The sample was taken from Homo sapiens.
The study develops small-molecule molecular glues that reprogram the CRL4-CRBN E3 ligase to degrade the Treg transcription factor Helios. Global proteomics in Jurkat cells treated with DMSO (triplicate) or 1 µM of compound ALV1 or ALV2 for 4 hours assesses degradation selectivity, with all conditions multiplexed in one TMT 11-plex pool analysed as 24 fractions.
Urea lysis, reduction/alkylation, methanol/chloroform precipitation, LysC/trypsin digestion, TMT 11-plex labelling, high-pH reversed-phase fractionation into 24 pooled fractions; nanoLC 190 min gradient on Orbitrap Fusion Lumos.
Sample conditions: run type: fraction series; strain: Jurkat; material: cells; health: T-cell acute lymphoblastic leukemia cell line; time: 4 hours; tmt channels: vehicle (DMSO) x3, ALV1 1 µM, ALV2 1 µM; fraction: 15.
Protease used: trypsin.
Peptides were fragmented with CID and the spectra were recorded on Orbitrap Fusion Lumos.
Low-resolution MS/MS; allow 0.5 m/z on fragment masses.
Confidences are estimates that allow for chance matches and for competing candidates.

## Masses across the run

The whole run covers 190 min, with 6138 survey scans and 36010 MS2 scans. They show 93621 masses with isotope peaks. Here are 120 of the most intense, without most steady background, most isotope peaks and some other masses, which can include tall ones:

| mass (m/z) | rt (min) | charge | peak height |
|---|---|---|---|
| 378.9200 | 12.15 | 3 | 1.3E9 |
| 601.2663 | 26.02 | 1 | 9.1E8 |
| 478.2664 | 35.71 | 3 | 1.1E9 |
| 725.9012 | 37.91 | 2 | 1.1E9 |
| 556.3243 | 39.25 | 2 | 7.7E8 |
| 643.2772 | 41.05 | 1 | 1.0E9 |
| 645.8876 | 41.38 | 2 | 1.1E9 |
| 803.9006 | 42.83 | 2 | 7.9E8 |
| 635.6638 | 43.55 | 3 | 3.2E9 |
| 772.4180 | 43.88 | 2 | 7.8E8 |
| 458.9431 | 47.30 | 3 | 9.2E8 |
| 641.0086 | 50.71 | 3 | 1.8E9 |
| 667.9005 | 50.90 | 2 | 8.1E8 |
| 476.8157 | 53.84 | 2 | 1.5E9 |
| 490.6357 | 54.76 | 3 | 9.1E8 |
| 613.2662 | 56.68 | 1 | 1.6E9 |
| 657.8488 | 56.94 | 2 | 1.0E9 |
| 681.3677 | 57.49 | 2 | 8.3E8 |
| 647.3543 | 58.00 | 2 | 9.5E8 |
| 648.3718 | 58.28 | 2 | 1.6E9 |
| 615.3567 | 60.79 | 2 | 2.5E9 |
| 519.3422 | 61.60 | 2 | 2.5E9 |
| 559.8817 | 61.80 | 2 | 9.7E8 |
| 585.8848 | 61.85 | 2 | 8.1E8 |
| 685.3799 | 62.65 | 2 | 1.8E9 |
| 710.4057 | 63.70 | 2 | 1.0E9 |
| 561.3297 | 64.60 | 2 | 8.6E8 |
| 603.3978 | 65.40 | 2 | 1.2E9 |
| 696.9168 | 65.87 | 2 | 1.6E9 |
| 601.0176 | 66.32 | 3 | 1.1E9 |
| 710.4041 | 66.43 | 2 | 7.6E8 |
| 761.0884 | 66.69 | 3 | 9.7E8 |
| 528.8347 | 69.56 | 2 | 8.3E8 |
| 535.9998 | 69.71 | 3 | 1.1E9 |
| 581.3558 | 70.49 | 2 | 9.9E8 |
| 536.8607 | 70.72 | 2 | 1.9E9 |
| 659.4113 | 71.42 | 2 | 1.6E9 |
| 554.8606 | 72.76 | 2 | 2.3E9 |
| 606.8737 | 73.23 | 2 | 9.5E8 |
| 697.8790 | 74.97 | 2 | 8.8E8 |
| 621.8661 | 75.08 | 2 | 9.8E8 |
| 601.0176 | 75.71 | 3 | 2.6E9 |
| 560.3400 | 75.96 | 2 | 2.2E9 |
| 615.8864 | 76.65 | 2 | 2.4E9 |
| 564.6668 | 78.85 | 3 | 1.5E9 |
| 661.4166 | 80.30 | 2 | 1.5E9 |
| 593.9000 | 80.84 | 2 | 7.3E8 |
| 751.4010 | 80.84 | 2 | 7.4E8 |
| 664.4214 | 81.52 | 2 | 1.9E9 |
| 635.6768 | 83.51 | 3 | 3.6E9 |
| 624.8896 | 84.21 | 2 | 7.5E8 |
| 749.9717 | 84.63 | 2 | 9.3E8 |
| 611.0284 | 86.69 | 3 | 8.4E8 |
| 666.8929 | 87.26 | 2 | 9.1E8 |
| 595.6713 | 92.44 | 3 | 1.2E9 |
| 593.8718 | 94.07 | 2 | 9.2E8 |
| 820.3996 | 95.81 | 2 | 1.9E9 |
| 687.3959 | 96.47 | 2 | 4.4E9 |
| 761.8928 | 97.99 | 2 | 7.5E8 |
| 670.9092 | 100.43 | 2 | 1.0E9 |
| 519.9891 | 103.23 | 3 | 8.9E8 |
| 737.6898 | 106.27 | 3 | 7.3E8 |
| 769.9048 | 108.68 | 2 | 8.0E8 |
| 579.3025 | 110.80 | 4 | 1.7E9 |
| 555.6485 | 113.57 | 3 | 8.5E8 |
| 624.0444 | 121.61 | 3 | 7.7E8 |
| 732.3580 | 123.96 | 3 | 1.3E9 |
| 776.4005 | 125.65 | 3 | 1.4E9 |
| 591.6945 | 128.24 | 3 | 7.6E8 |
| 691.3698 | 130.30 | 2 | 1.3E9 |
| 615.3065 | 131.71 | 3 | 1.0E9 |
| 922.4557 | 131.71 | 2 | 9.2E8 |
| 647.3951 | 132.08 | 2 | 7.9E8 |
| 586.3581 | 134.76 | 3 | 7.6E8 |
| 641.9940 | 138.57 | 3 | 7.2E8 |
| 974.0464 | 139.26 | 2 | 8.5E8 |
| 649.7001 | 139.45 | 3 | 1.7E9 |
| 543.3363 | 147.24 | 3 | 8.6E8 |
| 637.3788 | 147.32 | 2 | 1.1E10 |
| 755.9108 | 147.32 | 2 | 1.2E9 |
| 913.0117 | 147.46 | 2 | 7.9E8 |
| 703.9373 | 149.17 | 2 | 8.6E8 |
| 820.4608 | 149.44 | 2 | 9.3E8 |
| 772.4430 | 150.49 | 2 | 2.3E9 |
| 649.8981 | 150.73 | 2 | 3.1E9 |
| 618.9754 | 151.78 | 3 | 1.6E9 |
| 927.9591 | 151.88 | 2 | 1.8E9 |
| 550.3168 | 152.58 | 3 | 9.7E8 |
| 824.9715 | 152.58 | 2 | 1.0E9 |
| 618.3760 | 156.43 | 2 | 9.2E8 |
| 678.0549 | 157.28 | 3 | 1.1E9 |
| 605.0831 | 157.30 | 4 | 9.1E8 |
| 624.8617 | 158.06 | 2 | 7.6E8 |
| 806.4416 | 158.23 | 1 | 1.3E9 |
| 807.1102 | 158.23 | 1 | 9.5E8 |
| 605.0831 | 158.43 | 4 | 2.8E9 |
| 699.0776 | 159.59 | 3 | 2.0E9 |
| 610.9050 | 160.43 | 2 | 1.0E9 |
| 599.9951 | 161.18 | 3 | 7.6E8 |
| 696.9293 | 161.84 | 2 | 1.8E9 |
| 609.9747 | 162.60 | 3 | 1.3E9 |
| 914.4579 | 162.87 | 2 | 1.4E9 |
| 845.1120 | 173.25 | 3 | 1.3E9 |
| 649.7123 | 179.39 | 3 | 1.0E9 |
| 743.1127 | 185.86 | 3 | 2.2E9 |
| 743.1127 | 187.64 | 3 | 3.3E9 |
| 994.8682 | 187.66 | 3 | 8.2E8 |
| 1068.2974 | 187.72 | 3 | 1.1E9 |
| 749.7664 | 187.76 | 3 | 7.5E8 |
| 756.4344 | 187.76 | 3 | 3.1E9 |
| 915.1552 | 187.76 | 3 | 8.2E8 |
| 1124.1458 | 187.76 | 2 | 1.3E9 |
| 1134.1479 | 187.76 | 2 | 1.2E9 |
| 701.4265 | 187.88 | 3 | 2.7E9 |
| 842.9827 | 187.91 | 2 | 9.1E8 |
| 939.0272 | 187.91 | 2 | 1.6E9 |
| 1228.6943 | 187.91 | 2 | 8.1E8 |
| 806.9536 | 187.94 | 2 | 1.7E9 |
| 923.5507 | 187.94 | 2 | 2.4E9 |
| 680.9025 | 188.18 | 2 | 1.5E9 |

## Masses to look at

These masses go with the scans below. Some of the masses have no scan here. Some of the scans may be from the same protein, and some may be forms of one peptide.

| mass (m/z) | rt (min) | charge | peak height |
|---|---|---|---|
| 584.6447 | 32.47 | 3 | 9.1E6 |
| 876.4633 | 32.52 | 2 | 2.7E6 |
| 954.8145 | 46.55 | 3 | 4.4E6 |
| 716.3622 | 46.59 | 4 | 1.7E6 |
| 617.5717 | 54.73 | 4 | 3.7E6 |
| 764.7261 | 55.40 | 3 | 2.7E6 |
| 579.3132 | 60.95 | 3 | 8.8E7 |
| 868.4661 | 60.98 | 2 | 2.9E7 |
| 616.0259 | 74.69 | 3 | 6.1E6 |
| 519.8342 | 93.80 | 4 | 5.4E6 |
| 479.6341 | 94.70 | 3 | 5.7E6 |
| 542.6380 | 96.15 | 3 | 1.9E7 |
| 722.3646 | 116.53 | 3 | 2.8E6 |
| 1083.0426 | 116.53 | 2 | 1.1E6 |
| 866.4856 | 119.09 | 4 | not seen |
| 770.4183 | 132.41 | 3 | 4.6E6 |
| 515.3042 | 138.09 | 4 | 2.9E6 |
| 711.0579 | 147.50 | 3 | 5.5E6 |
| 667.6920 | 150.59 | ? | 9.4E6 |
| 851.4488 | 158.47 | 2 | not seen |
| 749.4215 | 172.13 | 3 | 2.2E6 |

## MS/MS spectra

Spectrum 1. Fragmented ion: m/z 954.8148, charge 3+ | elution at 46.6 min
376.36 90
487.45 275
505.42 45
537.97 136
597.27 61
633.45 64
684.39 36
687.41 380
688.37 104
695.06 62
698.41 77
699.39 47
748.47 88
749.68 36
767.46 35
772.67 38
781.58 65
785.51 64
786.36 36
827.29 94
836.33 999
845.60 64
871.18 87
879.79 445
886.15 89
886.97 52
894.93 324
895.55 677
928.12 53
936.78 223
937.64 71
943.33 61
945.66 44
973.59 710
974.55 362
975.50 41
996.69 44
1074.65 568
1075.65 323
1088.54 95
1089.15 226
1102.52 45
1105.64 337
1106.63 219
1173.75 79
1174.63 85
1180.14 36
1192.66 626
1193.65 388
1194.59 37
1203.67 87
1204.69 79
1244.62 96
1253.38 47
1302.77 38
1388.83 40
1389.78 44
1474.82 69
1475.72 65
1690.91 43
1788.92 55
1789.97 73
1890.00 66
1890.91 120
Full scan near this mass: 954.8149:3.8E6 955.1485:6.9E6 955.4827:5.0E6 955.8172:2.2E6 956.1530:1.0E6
Assignment: (+229.16)-QGGSQPSSFSPGQSQVTPQDQEK(+229.16)
Confidence: very strong
From: Cleavage stimulation factor subunit 2 tau variant (CSTF2T, Q9H0L4)
Peak annotations:
376.36  y1
487.45  y6(2+) or y2-H2O
505.42  y2
537.97  y7(2+)
633.45  y3
687.41  b5
688.37  b5+i
695.06  y10(2+)
748.47  y4
767.46  b6-NH3
772.67  b14-H2O(2+)
781.58  b14(2+)
836.33  y13(2+)
845.60  b15(2+)
879.79  y14(2+)
886.15  b16-H2O(2+)
894.93  b16(2+)
936.78  b17-H2O(2+)
945.66  b17(2+)
973.59  y6
974.55  y6+i
996.69  y16(2+)
1074.65  y7
1075.65  y7+i
1088.54  y18(2+) or b9-NH3
1105.64  b9
1106.63  b9+i
1173.75  y8
1174.63  b10-H2O
1192.66  b10
1193.65  b10+i
1253.38  y22(2+)
1388.83  y10
1474.82  b13
1475.72  b13+i
1788.92  b16
1789.97  b16+i
1890.00  b17

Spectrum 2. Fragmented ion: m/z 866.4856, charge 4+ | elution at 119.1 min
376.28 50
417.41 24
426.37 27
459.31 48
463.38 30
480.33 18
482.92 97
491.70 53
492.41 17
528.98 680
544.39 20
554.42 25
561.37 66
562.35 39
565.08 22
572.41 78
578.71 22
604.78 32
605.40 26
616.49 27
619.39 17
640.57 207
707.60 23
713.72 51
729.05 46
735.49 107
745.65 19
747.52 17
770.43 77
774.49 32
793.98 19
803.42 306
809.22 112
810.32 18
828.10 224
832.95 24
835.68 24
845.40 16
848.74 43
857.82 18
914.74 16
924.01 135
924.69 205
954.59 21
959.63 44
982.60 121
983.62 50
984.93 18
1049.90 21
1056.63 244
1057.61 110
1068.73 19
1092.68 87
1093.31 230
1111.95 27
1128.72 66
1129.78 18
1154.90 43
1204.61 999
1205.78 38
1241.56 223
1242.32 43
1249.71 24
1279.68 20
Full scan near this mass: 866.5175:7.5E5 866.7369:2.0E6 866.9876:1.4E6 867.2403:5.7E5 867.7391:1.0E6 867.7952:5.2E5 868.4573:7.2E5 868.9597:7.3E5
Assignment: (+229.16)-SHSGPSSLPEAPLK(+229.16)PPGPLVPPDQQDK(+229.16)
Confidence: very strong
From: Golgin subfamily A member 3 (GOLGA3, Q08378)
Peak annotations:
376.28  y1
426.37  a2
482.92  b8-H2O(2+)
528.98  y7(2+)
640.57  b11(2+)
803.42  b20(3+)
809.22  y13(2+)
828.10  y19(3+)
924.01  b14(2+) or y22(3+)
954.59  a8
959.63  y6
982.60  b8
983.62  b8+i
1056.63  y7
1057.61  y7+i
1092.68  y16(2+)
1154.90  b19(2+)
1204.61  b20(2+)
1241.56  y19(2+)

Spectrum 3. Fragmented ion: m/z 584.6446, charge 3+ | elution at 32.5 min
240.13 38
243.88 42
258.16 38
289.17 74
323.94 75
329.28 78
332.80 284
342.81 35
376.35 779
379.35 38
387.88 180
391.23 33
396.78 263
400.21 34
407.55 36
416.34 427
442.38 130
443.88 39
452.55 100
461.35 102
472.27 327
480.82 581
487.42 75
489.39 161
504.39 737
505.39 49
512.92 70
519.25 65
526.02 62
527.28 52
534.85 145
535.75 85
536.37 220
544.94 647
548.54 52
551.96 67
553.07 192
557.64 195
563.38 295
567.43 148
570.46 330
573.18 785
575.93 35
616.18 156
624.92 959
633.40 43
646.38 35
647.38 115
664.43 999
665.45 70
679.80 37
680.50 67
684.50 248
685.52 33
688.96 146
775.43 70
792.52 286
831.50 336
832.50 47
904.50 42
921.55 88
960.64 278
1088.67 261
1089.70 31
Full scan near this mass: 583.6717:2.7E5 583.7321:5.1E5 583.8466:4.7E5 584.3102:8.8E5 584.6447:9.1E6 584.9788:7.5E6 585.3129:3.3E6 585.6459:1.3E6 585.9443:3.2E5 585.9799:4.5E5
Assignment: (+229.16)-VLQNM(+15.99)EQC(+57.02)QK(+229.16)
Confidence: very strong
From: Protein SAAL1 (SAAL1, Q96ER3)
Peak annotations:
329.28  b1
332.80  y3(2+)
376.35  y1
396.78  y4(2+)
416.34  b5(2+)
442.38  b2
452.55  y5-H2O(2+)
461.35  y5(2+)
480.82  b6(2+)
487.42  y2-NH3
504.39  y2
505.39  y2+i
534.85  y6(2+)
544.94  b7(2+)
570.46  b3
624.92  b8(2+)
646.38  y3-H2O
647.38  y3-NH3 or y8-NH3(2+)
664.43  y3
665.45  y3+i
684.50  b4
685.52  b4+i
688.96  b9(2+)
775.43  y4-NH3
792.52  y4
831.50  b5
832.50  b5+i
904.50  y5-NH3
921.55  y5
960.64  b6
1088.67  b7
1089.70  b7+i

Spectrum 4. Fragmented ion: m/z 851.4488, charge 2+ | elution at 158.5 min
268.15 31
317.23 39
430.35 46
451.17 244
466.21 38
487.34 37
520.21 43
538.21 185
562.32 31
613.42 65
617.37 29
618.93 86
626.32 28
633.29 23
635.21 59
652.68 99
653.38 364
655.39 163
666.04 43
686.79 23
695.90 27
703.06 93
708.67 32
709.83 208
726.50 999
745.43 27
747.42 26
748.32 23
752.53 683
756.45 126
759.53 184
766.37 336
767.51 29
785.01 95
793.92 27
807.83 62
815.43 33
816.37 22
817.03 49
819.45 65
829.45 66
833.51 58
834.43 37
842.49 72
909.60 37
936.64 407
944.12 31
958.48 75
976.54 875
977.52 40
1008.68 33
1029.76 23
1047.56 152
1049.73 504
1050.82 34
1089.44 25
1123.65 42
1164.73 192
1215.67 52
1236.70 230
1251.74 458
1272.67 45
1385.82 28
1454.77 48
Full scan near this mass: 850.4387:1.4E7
Assignment: (+229.16)-SLGPAAPIIDSPYGD
Confidence: very strong
From: Cleavage stimulation factor subunit 2 tau variant (CSTF2T, Q9H0L4)
Peak annotations:
317.23  b1
430.35  b2
451.17  y4
487.34  b3
520.21  y5-H2O
538.21  y5
635.21  y6-H2O
653.38  y6
655.39  b5
726.50  b6
766.37  y7
767.51  y7+i
842.49  precursor-H2O(2+)
936.64  b8
958.48  y9-H2O
976.54  y9
977.52  y9+i
1047.56  y10
1049.73  b9
1050.82  b9+i
1164.73  b10
1215.67  y12
1251.74  b11
1272.67  y13
1385.82  y14

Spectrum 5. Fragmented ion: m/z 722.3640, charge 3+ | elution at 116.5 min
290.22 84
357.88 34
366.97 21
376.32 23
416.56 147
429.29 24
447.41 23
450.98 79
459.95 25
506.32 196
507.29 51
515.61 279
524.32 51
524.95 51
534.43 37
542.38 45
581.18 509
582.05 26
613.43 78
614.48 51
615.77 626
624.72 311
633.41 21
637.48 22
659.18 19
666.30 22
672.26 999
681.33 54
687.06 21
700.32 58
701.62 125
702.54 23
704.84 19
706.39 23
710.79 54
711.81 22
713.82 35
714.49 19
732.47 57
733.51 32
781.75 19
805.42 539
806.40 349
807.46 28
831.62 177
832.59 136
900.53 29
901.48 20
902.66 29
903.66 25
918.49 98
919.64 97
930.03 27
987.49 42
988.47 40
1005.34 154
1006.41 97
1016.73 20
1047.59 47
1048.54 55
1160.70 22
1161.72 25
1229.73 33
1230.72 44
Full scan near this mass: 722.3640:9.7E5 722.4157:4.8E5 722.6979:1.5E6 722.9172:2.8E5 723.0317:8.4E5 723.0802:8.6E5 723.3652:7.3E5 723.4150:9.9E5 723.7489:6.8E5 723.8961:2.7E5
Assignment: (+229.16)-SSAASVVSEISLSPDTDDR
Confidence: very strong
From: Golgin subfamily A member 3 (GOLGA3, Q08378)
Peak annotations:
290.22  y2
376.32  a2
416.56  b7(2+)
447.41  a3
506.32  y4
507.29  y4+i
515.61  b9-H2O(2+)
524.32  b9(2+)
581.18  b10(2+)
624.72  b11(2+) or y11(2+)
633.41  b5
672.26  b12-H2O(2+)
700.32  y6-H2O
714.49  b6-H2O
732.47  b6
733.51  b6+i
805.42  y7
806.40  y7+i
831.62  b7
918.49  y8
1005.34  y9
1006.41  y9+i
1047.59  b9
1160.70  b10

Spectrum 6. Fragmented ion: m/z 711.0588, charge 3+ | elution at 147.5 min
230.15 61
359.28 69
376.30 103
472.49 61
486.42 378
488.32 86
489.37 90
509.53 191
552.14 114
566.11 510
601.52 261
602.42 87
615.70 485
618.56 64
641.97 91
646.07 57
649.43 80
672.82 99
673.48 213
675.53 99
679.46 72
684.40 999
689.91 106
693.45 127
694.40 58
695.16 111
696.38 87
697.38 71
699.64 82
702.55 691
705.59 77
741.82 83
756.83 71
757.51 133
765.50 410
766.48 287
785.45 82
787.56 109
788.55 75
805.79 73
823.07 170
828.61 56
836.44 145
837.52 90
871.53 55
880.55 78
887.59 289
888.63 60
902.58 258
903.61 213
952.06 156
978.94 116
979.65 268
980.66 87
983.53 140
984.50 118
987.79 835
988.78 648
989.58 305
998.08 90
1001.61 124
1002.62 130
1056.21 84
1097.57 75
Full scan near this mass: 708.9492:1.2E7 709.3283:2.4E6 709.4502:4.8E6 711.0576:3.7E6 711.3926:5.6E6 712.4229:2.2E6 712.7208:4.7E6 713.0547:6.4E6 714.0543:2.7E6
Assignment: no reliable match

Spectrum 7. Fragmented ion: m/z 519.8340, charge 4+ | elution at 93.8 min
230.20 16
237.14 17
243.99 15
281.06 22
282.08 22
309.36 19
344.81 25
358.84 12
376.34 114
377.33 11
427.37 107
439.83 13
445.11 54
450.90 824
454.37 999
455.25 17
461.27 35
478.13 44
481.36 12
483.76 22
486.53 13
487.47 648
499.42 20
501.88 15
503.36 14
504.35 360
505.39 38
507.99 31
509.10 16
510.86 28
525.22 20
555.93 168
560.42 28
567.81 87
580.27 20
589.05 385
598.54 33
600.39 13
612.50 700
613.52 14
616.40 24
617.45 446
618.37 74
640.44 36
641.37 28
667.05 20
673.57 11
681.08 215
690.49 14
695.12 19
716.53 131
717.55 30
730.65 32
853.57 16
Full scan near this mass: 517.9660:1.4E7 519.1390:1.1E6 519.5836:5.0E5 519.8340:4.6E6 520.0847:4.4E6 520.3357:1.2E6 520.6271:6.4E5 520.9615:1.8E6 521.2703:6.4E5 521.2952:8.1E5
Assignment: (+229.16)-TK(+229.16)PDPLIHVIQK(+229.16)
Confidence: very strong
From: Zinc finger protein 507 (ZNF507, Q8TCN5)
Peak annotations:
344.81  b2(2+)
376.34  y1
377.33  y1+i
427.37  y5(2+)
450.90  b4(2+)
454.37  b8(3+)
483.76  y6(2+)
487.47  b9(3+)
499.42  b5(2+)
504.35  y2
505.39  y2+i
555.93  b6(2+)
567.81  b11(3+)
589.05  y8(2+)
612.50  b7(2+)
617.45  y3
618.37  y3+i
681.08  b8(2+)
716.53  y4
717.55  y4+i
730.65  b9(2+)

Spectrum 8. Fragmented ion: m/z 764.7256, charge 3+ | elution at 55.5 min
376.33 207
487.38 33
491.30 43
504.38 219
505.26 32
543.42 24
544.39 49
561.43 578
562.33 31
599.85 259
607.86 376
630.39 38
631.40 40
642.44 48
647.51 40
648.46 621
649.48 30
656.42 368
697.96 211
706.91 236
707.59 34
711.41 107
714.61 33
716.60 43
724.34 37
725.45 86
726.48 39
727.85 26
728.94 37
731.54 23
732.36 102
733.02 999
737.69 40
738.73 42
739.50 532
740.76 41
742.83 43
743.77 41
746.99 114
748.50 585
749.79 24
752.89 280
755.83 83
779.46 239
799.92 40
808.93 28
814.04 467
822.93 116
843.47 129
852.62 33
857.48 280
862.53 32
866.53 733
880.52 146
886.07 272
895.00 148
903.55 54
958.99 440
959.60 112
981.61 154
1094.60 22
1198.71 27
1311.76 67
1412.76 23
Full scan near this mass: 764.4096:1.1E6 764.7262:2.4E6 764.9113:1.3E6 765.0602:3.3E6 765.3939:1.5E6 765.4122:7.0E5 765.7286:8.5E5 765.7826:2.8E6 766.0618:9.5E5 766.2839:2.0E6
Assignment: (+229.16)-HIM(+15.99)SEPEEITTMSGQK(+229.16)
Confidence: very strong
From: Cleavage and polyadenylation specificity factor subunit 3 (CPSF3, Q9UKF6)
Peak annotations:
376.33  y1
487.38  y2-NH3
491.30  y7(2+)
504.38  y2
505.26  y2+i
543.42  y3-H2O
544.39  y3-NH3
561.43  y3
562.33  y3+i
599.85  b8(2+)
630.39  y4-H2O
631.40  y4-NH3
647.51  b9-H2O(2+)
648.46  y4
649.48  y4+i
656.42  b9(2+)
697.96  b10-H2O(2+)
706.91  b10(2+)
725.45  y11(2+)
748.50  b11-H2O(2+)
779.46  y5
814.04  b12-H2O(2+)
822.93  b12(2+)
843.47  b5
857.48  b13-H2O(2+)
862.53  y6-H2O
866.53  b13(2+)
880.52  y6
886.07  b14-H2O(2+)
895.00  b14(2+)
958.99  b15(2+)
981.61  y7
1094.60  y8
1198.71  b8
1311.76  b9
1412.76  b10

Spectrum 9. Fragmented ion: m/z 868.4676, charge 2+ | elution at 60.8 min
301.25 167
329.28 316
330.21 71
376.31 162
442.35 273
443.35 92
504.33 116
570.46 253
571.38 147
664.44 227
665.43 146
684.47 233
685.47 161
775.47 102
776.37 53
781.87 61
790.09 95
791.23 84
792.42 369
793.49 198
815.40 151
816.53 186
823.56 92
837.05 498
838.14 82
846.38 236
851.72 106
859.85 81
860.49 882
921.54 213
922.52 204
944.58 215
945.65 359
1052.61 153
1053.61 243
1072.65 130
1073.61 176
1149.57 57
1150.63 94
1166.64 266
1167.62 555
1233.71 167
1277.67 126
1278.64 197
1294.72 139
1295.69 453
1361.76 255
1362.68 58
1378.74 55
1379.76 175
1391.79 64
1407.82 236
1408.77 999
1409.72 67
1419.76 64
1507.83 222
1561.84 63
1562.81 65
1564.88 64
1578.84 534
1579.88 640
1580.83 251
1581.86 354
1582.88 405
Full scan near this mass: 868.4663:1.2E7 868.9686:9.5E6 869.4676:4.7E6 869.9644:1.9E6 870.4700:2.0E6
Against scan 3, the neutral mass is about 15.99 Da lighter. The peaks in common include scan 3's b2, b3, b4, y1, y2, y3, y4 and y5. Shifted by that mass: scan 3's b5 to 815.40, b6 to 944.58, b7 to 1072.65.
Assignment: (+229.16)-VLQNMEQC(+57.02)QK(+229.16)
Confidence: very strong
From: Protein SAAL1 (SAAL1, Q96ER3)
Peak annotations:
301.25  a1
329.28  b1
376.31  y1
442.35  b2
443.35  b2+i
504.33  y2
570.46  b3
664.44  y3
684.47  b4
775.47  y4-NH3
776.37  y4-NH3+i
792.42  y4
793.49  y4+i
815.40  b5
859.85  precursor-H2O(2+)
921.54  y5
944.58  b6
1052.61  y6
1072.65  b7
1149.57  y7-NH3
1166.64  y7
1277.67  y8-NH3
1294.72  y8
1407.82  y9

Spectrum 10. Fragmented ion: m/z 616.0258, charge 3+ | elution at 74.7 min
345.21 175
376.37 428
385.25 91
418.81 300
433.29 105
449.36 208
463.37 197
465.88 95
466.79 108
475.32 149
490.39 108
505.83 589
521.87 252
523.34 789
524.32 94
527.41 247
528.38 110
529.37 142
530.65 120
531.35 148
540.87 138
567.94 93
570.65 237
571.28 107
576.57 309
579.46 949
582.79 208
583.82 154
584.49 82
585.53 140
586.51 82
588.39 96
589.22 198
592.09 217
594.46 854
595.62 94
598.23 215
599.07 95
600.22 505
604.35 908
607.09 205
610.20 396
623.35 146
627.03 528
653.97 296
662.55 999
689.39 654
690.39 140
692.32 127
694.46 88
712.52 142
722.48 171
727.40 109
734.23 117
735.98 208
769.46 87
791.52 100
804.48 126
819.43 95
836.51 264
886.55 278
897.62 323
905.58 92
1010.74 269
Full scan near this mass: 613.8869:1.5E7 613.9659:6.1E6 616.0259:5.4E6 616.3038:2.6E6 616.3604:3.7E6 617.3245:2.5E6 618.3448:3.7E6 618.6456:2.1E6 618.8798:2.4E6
Assignment: (+229.16)-ALIGQGQLNQAM(+15.99)K(+229.16)
Confidence: very strong
From: Signal recognition particle subunit SRP72 (SRP72, O76094)
Peak annotations:
376.37  y1
385.25  b6(2+)
449.36  b7(2+)
475.32  y6(2+)
505.83  b8(2+)
523.34  y2
524.32  y2+i
527.41  b3
528.38  b3+i
567.94  y8(2+)
584.49  b4
594.46  y3
595.62  y3+i
610.20  precursor-H2O(3+)
627.03  b10(2+)
662.55  b11(2+)
712.52  b5
722.48  y4
735.98  b12(2+)
769.46  b6
836.51  y5
897.62  b7
1010.74  b8

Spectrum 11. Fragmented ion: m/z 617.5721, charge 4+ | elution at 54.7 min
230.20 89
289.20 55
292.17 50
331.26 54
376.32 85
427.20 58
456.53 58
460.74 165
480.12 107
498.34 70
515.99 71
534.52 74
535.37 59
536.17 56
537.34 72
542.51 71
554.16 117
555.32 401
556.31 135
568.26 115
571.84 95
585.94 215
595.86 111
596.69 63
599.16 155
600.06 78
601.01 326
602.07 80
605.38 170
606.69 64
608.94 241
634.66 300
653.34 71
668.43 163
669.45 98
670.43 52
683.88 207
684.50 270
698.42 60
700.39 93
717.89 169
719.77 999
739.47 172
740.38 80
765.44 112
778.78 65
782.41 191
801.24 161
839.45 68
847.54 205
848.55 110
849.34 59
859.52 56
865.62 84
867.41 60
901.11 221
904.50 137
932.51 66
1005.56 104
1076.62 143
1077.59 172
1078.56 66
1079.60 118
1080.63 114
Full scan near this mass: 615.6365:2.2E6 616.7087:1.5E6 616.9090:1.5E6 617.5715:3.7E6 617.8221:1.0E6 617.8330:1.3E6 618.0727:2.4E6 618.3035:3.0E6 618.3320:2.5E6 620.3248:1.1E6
Assignment: (+229.16)-ASQASTHGNLAVAYQALGAHDR
Confidence: very strong
From: Tetratricopeptide repeat protein 28 (TTC28, Q96AY4)
Peak annotations:
427.20  y3
515.99  y9(2+)
537.34  y5-H2O
555.32  y5
556.31  y5+i
601.01  y11(2+)
634.66  b11(2+)
668.43  y6
683.88  b12(2+) or y13-H2O(2+)
719.77  b13(2+)
739.47  y7
740.38  y7+i
765.44  b21(3+)
778.78  y15(2+)
801.24  b14(2+)
867.41  y8

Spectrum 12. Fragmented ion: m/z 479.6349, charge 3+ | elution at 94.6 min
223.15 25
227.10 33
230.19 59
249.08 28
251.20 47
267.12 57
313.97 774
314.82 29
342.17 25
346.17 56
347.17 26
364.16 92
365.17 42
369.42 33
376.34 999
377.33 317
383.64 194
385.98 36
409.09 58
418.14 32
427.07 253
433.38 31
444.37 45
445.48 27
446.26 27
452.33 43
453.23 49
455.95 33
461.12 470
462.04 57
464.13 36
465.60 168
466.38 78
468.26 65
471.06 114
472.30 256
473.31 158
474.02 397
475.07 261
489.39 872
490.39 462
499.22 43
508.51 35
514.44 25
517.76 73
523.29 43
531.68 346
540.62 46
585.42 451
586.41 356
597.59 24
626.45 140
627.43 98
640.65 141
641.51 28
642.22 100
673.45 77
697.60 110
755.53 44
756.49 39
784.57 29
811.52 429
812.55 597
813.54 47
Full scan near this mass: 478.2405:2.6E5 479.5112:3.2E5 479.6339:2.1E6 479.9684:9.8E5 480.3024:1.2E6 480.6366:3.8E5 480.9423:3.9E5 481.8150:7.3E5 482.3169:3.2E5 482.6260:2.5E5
Assignment: (+229.16)-LELPEHLK(+229.16)
Confidence: very strong
From: Riboflavin kinase (RFK, Q969G6)
Peak annotations:
313.97  y3(2+)
376.34  y1
377.33  y1+i
427.07  y5(2+)
444.37  a2
472.30  b2
474.02  precursor-H2O(3+)
489.39  y2
531.68  b7(2+)
585.42  b3
626.45  y3
755.53  y4
811.52  b5

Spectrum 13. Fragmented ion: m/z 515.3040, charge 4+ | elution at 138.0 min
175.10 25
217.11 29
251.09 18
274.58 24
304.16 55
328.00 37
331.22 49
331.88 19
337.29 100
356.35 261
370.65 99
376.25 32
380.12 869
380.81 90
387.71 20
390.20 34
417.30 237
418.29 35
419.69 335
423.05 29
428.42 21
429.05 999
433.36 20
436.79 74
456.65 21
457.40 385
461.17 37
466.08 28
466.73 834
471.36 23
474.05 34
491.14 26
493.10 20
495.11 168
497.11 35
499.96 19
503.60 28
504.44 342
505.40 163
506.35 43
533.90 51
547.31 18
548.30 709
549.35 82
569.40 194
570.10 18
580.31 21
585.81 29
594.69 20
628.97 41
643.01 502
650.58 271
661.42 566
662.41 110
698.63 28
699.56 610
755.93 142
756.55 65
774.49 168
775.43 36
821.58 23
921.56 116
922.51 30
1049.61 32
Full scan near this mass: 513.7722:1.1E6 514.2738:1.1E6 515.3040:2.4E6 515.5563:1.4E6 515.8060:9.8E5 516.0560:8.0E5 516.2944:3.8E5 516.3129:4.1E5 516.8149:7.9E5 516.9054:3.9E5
Assignment: (+229.16)-K(+229.16)GDIHGAFLIMLER
Confidence: very strong
From: Vacuolar protein sorting-associated protein 8 homolog (VPS8, Q8N3P4)
Peak annotations:
175.10  y1
304.16  y2
331.22  y5(2+)
380.12  b7(3+) or b3(2+)
417.30  y3
418.29  y3+i
429.05  b8(3+)
436.79  b4(2+)
466.73  b9(3+)
504.44  b10(3+)
533.90  b6(2+)
548.30  y4
549.35  y4+i
569.40  b7(2+)
643.01  b8(2+)
650.58  y11(2+)
661.42  y5
662.41  y5+i
699.56  b9(2+)
755.93  b10(2+)
774.49  y6
775.43  y6+i
821.58  b11(2+)
921.56  y7
922.51  y7+i

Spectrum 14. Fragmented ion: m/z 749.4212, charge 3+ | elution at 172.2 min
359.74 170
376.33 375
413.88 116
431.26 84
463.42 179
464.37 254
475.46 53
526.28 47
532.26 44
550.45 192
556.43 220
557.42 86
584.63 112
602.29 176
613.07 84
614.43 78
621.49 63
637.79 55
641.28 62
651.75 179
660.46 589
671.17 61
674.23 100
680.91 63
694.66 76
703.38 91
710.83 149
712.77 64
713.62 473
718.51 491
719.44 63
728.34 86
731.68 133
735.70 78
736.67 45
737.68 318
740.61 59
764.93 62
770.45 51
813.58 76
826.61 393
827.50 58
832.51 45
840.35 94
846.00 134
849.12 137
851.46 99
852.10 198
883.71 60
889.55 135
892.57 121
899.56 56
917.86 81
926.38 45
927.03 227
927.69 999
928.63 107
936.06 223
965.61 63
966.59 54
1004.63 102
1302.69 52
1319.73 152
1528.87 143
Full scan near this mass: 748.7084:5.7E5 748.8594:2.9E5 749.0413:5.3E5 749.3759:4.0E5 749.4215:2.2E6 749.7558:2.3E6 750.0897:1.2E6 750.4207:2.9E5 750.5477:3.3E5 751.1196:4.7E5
Assignment: (+229.16)-LSALVLTPSMDGNPASSK(+229.16)
Confidence: very strong
From: Tetratricopeptide repeat protein 28 (TTC28, Q96AY4)
Peak annotations:
359.74  y5(2+)
376.33  y1
413.88  b6(2+)
463.42  y2
464.37  b7(2+)
550.45  y3
556.43  b9(2+)
613.07  b10-H2O(2+)
614.43  b4
621.49  y4
660.46  y11(2+)
710.83  y12(2+)
713.62  b5
718.51  y5
719.44  y5+i
764.93  b13(2+)
813.58  b14(2+)
826.61  b6
827.50  b6+i
832.51  y6
849.12  b15(2+)
883.71  b16-H2O(2+)
889.55  y7
892.57  b16(2+)
927.03  b17-H2O(2+)
927.69  b7
928.63  b7+i
936.06  b17(2+)
1004.63  y8
1302.69  y11-NH3
1319.73  y11
1528.87  b13

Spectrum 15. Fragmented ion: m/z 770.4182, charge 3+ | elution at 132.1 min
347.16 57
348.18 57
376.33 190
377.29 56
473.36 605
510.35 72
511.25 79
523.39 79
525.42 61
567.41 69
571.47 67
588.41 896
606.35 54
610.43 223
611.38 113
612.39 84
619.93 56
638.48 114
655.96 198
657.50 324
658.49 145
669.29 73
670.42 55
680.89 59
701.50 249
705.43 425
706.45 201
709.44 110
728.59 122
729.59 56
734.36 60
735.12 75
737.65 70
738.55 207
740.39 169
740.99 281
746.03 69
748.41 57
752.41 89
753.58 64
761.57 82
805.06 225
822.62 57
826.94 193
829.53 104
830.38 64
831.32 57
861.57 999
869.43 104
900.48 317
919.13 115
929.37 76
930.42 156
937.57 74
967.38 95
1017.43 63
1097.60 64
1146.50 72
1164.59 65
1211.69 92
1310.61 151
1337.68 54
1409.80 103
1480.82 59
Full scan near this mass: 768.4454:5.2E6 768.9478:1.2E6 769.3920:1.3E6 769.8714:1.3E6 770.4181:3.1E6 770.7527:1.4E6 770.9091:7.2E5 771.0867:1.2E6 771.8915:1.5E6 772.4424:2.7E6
Assignment: VQIEAAQC(+57.02)PDVVVAQIDPK(+229.16)
Confidence: very strong
From: Gem-associated protein 2 (GEMIN2, O14893)
Peak annotations:
376.33  y1
377.29  y1+i
473.36  y2
523.39  b5-H2O
588.41  y3
606.35  b11(2+)
655.96  b12(2+)
701.50  y4
705.43  y11(2+) or b13(2+)
740.39  b7
740.99  b14(2+)
805.06  b15(2+)
829.53  y5
830.38  y5+i
861.57  b16(2+)
900.48  b8 or y6
919.13  b17(2+)
967.38  b18(2+)
1211.69  b11
1310.61  b12
1409.80  b13 or y11
1480.82  b14

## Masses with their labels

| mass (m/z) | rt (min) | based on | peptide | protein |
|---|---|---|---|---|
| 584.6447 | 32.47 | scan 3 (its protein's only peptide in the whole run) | (+229.16)-VLQNM(+15.99)EQC(+57.02)QK(+229.16) | SAAL1 (rests on one peptide) |
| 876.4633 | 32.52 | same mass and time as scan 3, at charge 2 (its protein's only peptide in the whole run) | (+229.16)-VLQNM(+15.99)EQC(+57.02)QK(+229.16) | SAAL1 (rests on one peptide) |
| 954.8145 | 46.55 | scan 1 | (+229.16)-QGGSQPSSFSPGQSQVTPQDQEK(+229.16) | CSTF2T |
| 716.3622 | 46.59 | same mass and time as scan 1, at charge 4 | (+229.16)-QGGSQPSSFSPGQSQVTPQDQEK(+229.16) | CSTF2T |
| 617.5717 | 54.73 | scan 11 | (+229.16)-ASQASTHGNLAVAYQALGAHDR | TTC28 |
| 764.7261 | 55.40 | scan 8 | (+229.16)-HIM(+15.99)SEPEEITTMSGQK(+229.16) | CPSF3 |
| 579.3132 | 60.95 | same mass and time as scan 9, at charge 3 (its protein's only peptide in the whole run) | (+229.16)-VLQNMEQC(+57.02)QK(+229.16) | SAAL1 (rests on one peptide) |
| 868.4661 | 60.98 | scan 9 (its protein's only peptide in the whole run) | (+229.16)-VLQNMEQC(+57.02)QK(+229.16) | SAAL1 (rests on one peptide) |
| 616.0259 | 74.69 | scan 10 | (+229.16)-ALIGQGQLNQAM(+15.99)K(+229.16) | SRP72 |
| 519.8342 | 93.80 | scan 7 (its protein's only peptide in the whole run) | (+229.16)-TK(+229.16)PDPLIHVIQK(+229.16) | ZNF507 (rests on one peptide) |
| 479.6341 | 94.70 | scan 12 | (+229.16)-LELPEHLK(+229.16) | RFK |
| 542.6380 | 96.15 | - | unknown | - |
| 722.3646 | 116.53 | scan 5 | (+229.16)-SSAASVVSEISLSPDTDDR | GOLGA3 |
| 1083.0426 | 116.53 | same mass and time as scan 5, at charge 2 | (+229.16)-SSAASVVSEISLSPDTDDR | GOLGA3 |
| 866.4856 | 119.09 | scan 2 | (+229.16)-SHSGPSSLPEAPLK(+229.16)PPGPLVPPDQQDK(+229.16) | GOLGA3 |
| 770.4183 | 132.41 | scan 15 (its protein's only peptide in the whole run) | VQIEAAQC(+57.02)PDVVVAQIDPK(+229.16) | GEMIN2 (rests on one peptide) |
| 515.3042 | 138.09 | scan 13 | (+229.16)-K(+229.16)GDIHGAFLIMLER | VPS8 |
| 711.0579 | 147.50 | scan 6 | unknown | - |
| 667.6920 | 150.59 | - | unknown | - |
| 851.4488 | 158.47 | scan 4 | (+229.16)-SLGPAAPIIDSPYGD | CSTF2T |
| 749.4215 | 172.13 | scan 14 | (+229.16)-LSALVLTPSMDGNPASSK(+229.16) | TTC28 |

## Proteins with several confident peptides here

- Scans 1 and 4: 2 peptides of Cleavage stimulation factor subunit 2 tau variant (CSTF2T, Q9H0L4). These scans cover residues 103-117 and 554-576 of its 616 residues.
- Scans 2 and 5: 2 peptides of Golgin subfamily A member 3 (GOLGA3, Q08378). These scans cover residues 16-42 and 278-296 of its 1498 residues.
- Scans 11 and 14: 2 peptides of Tetratricopeptide repeat protein 28 (TTC28, Q96AY4). These scans cover residues 551-572 and 1553-1570 of its 2481 residues.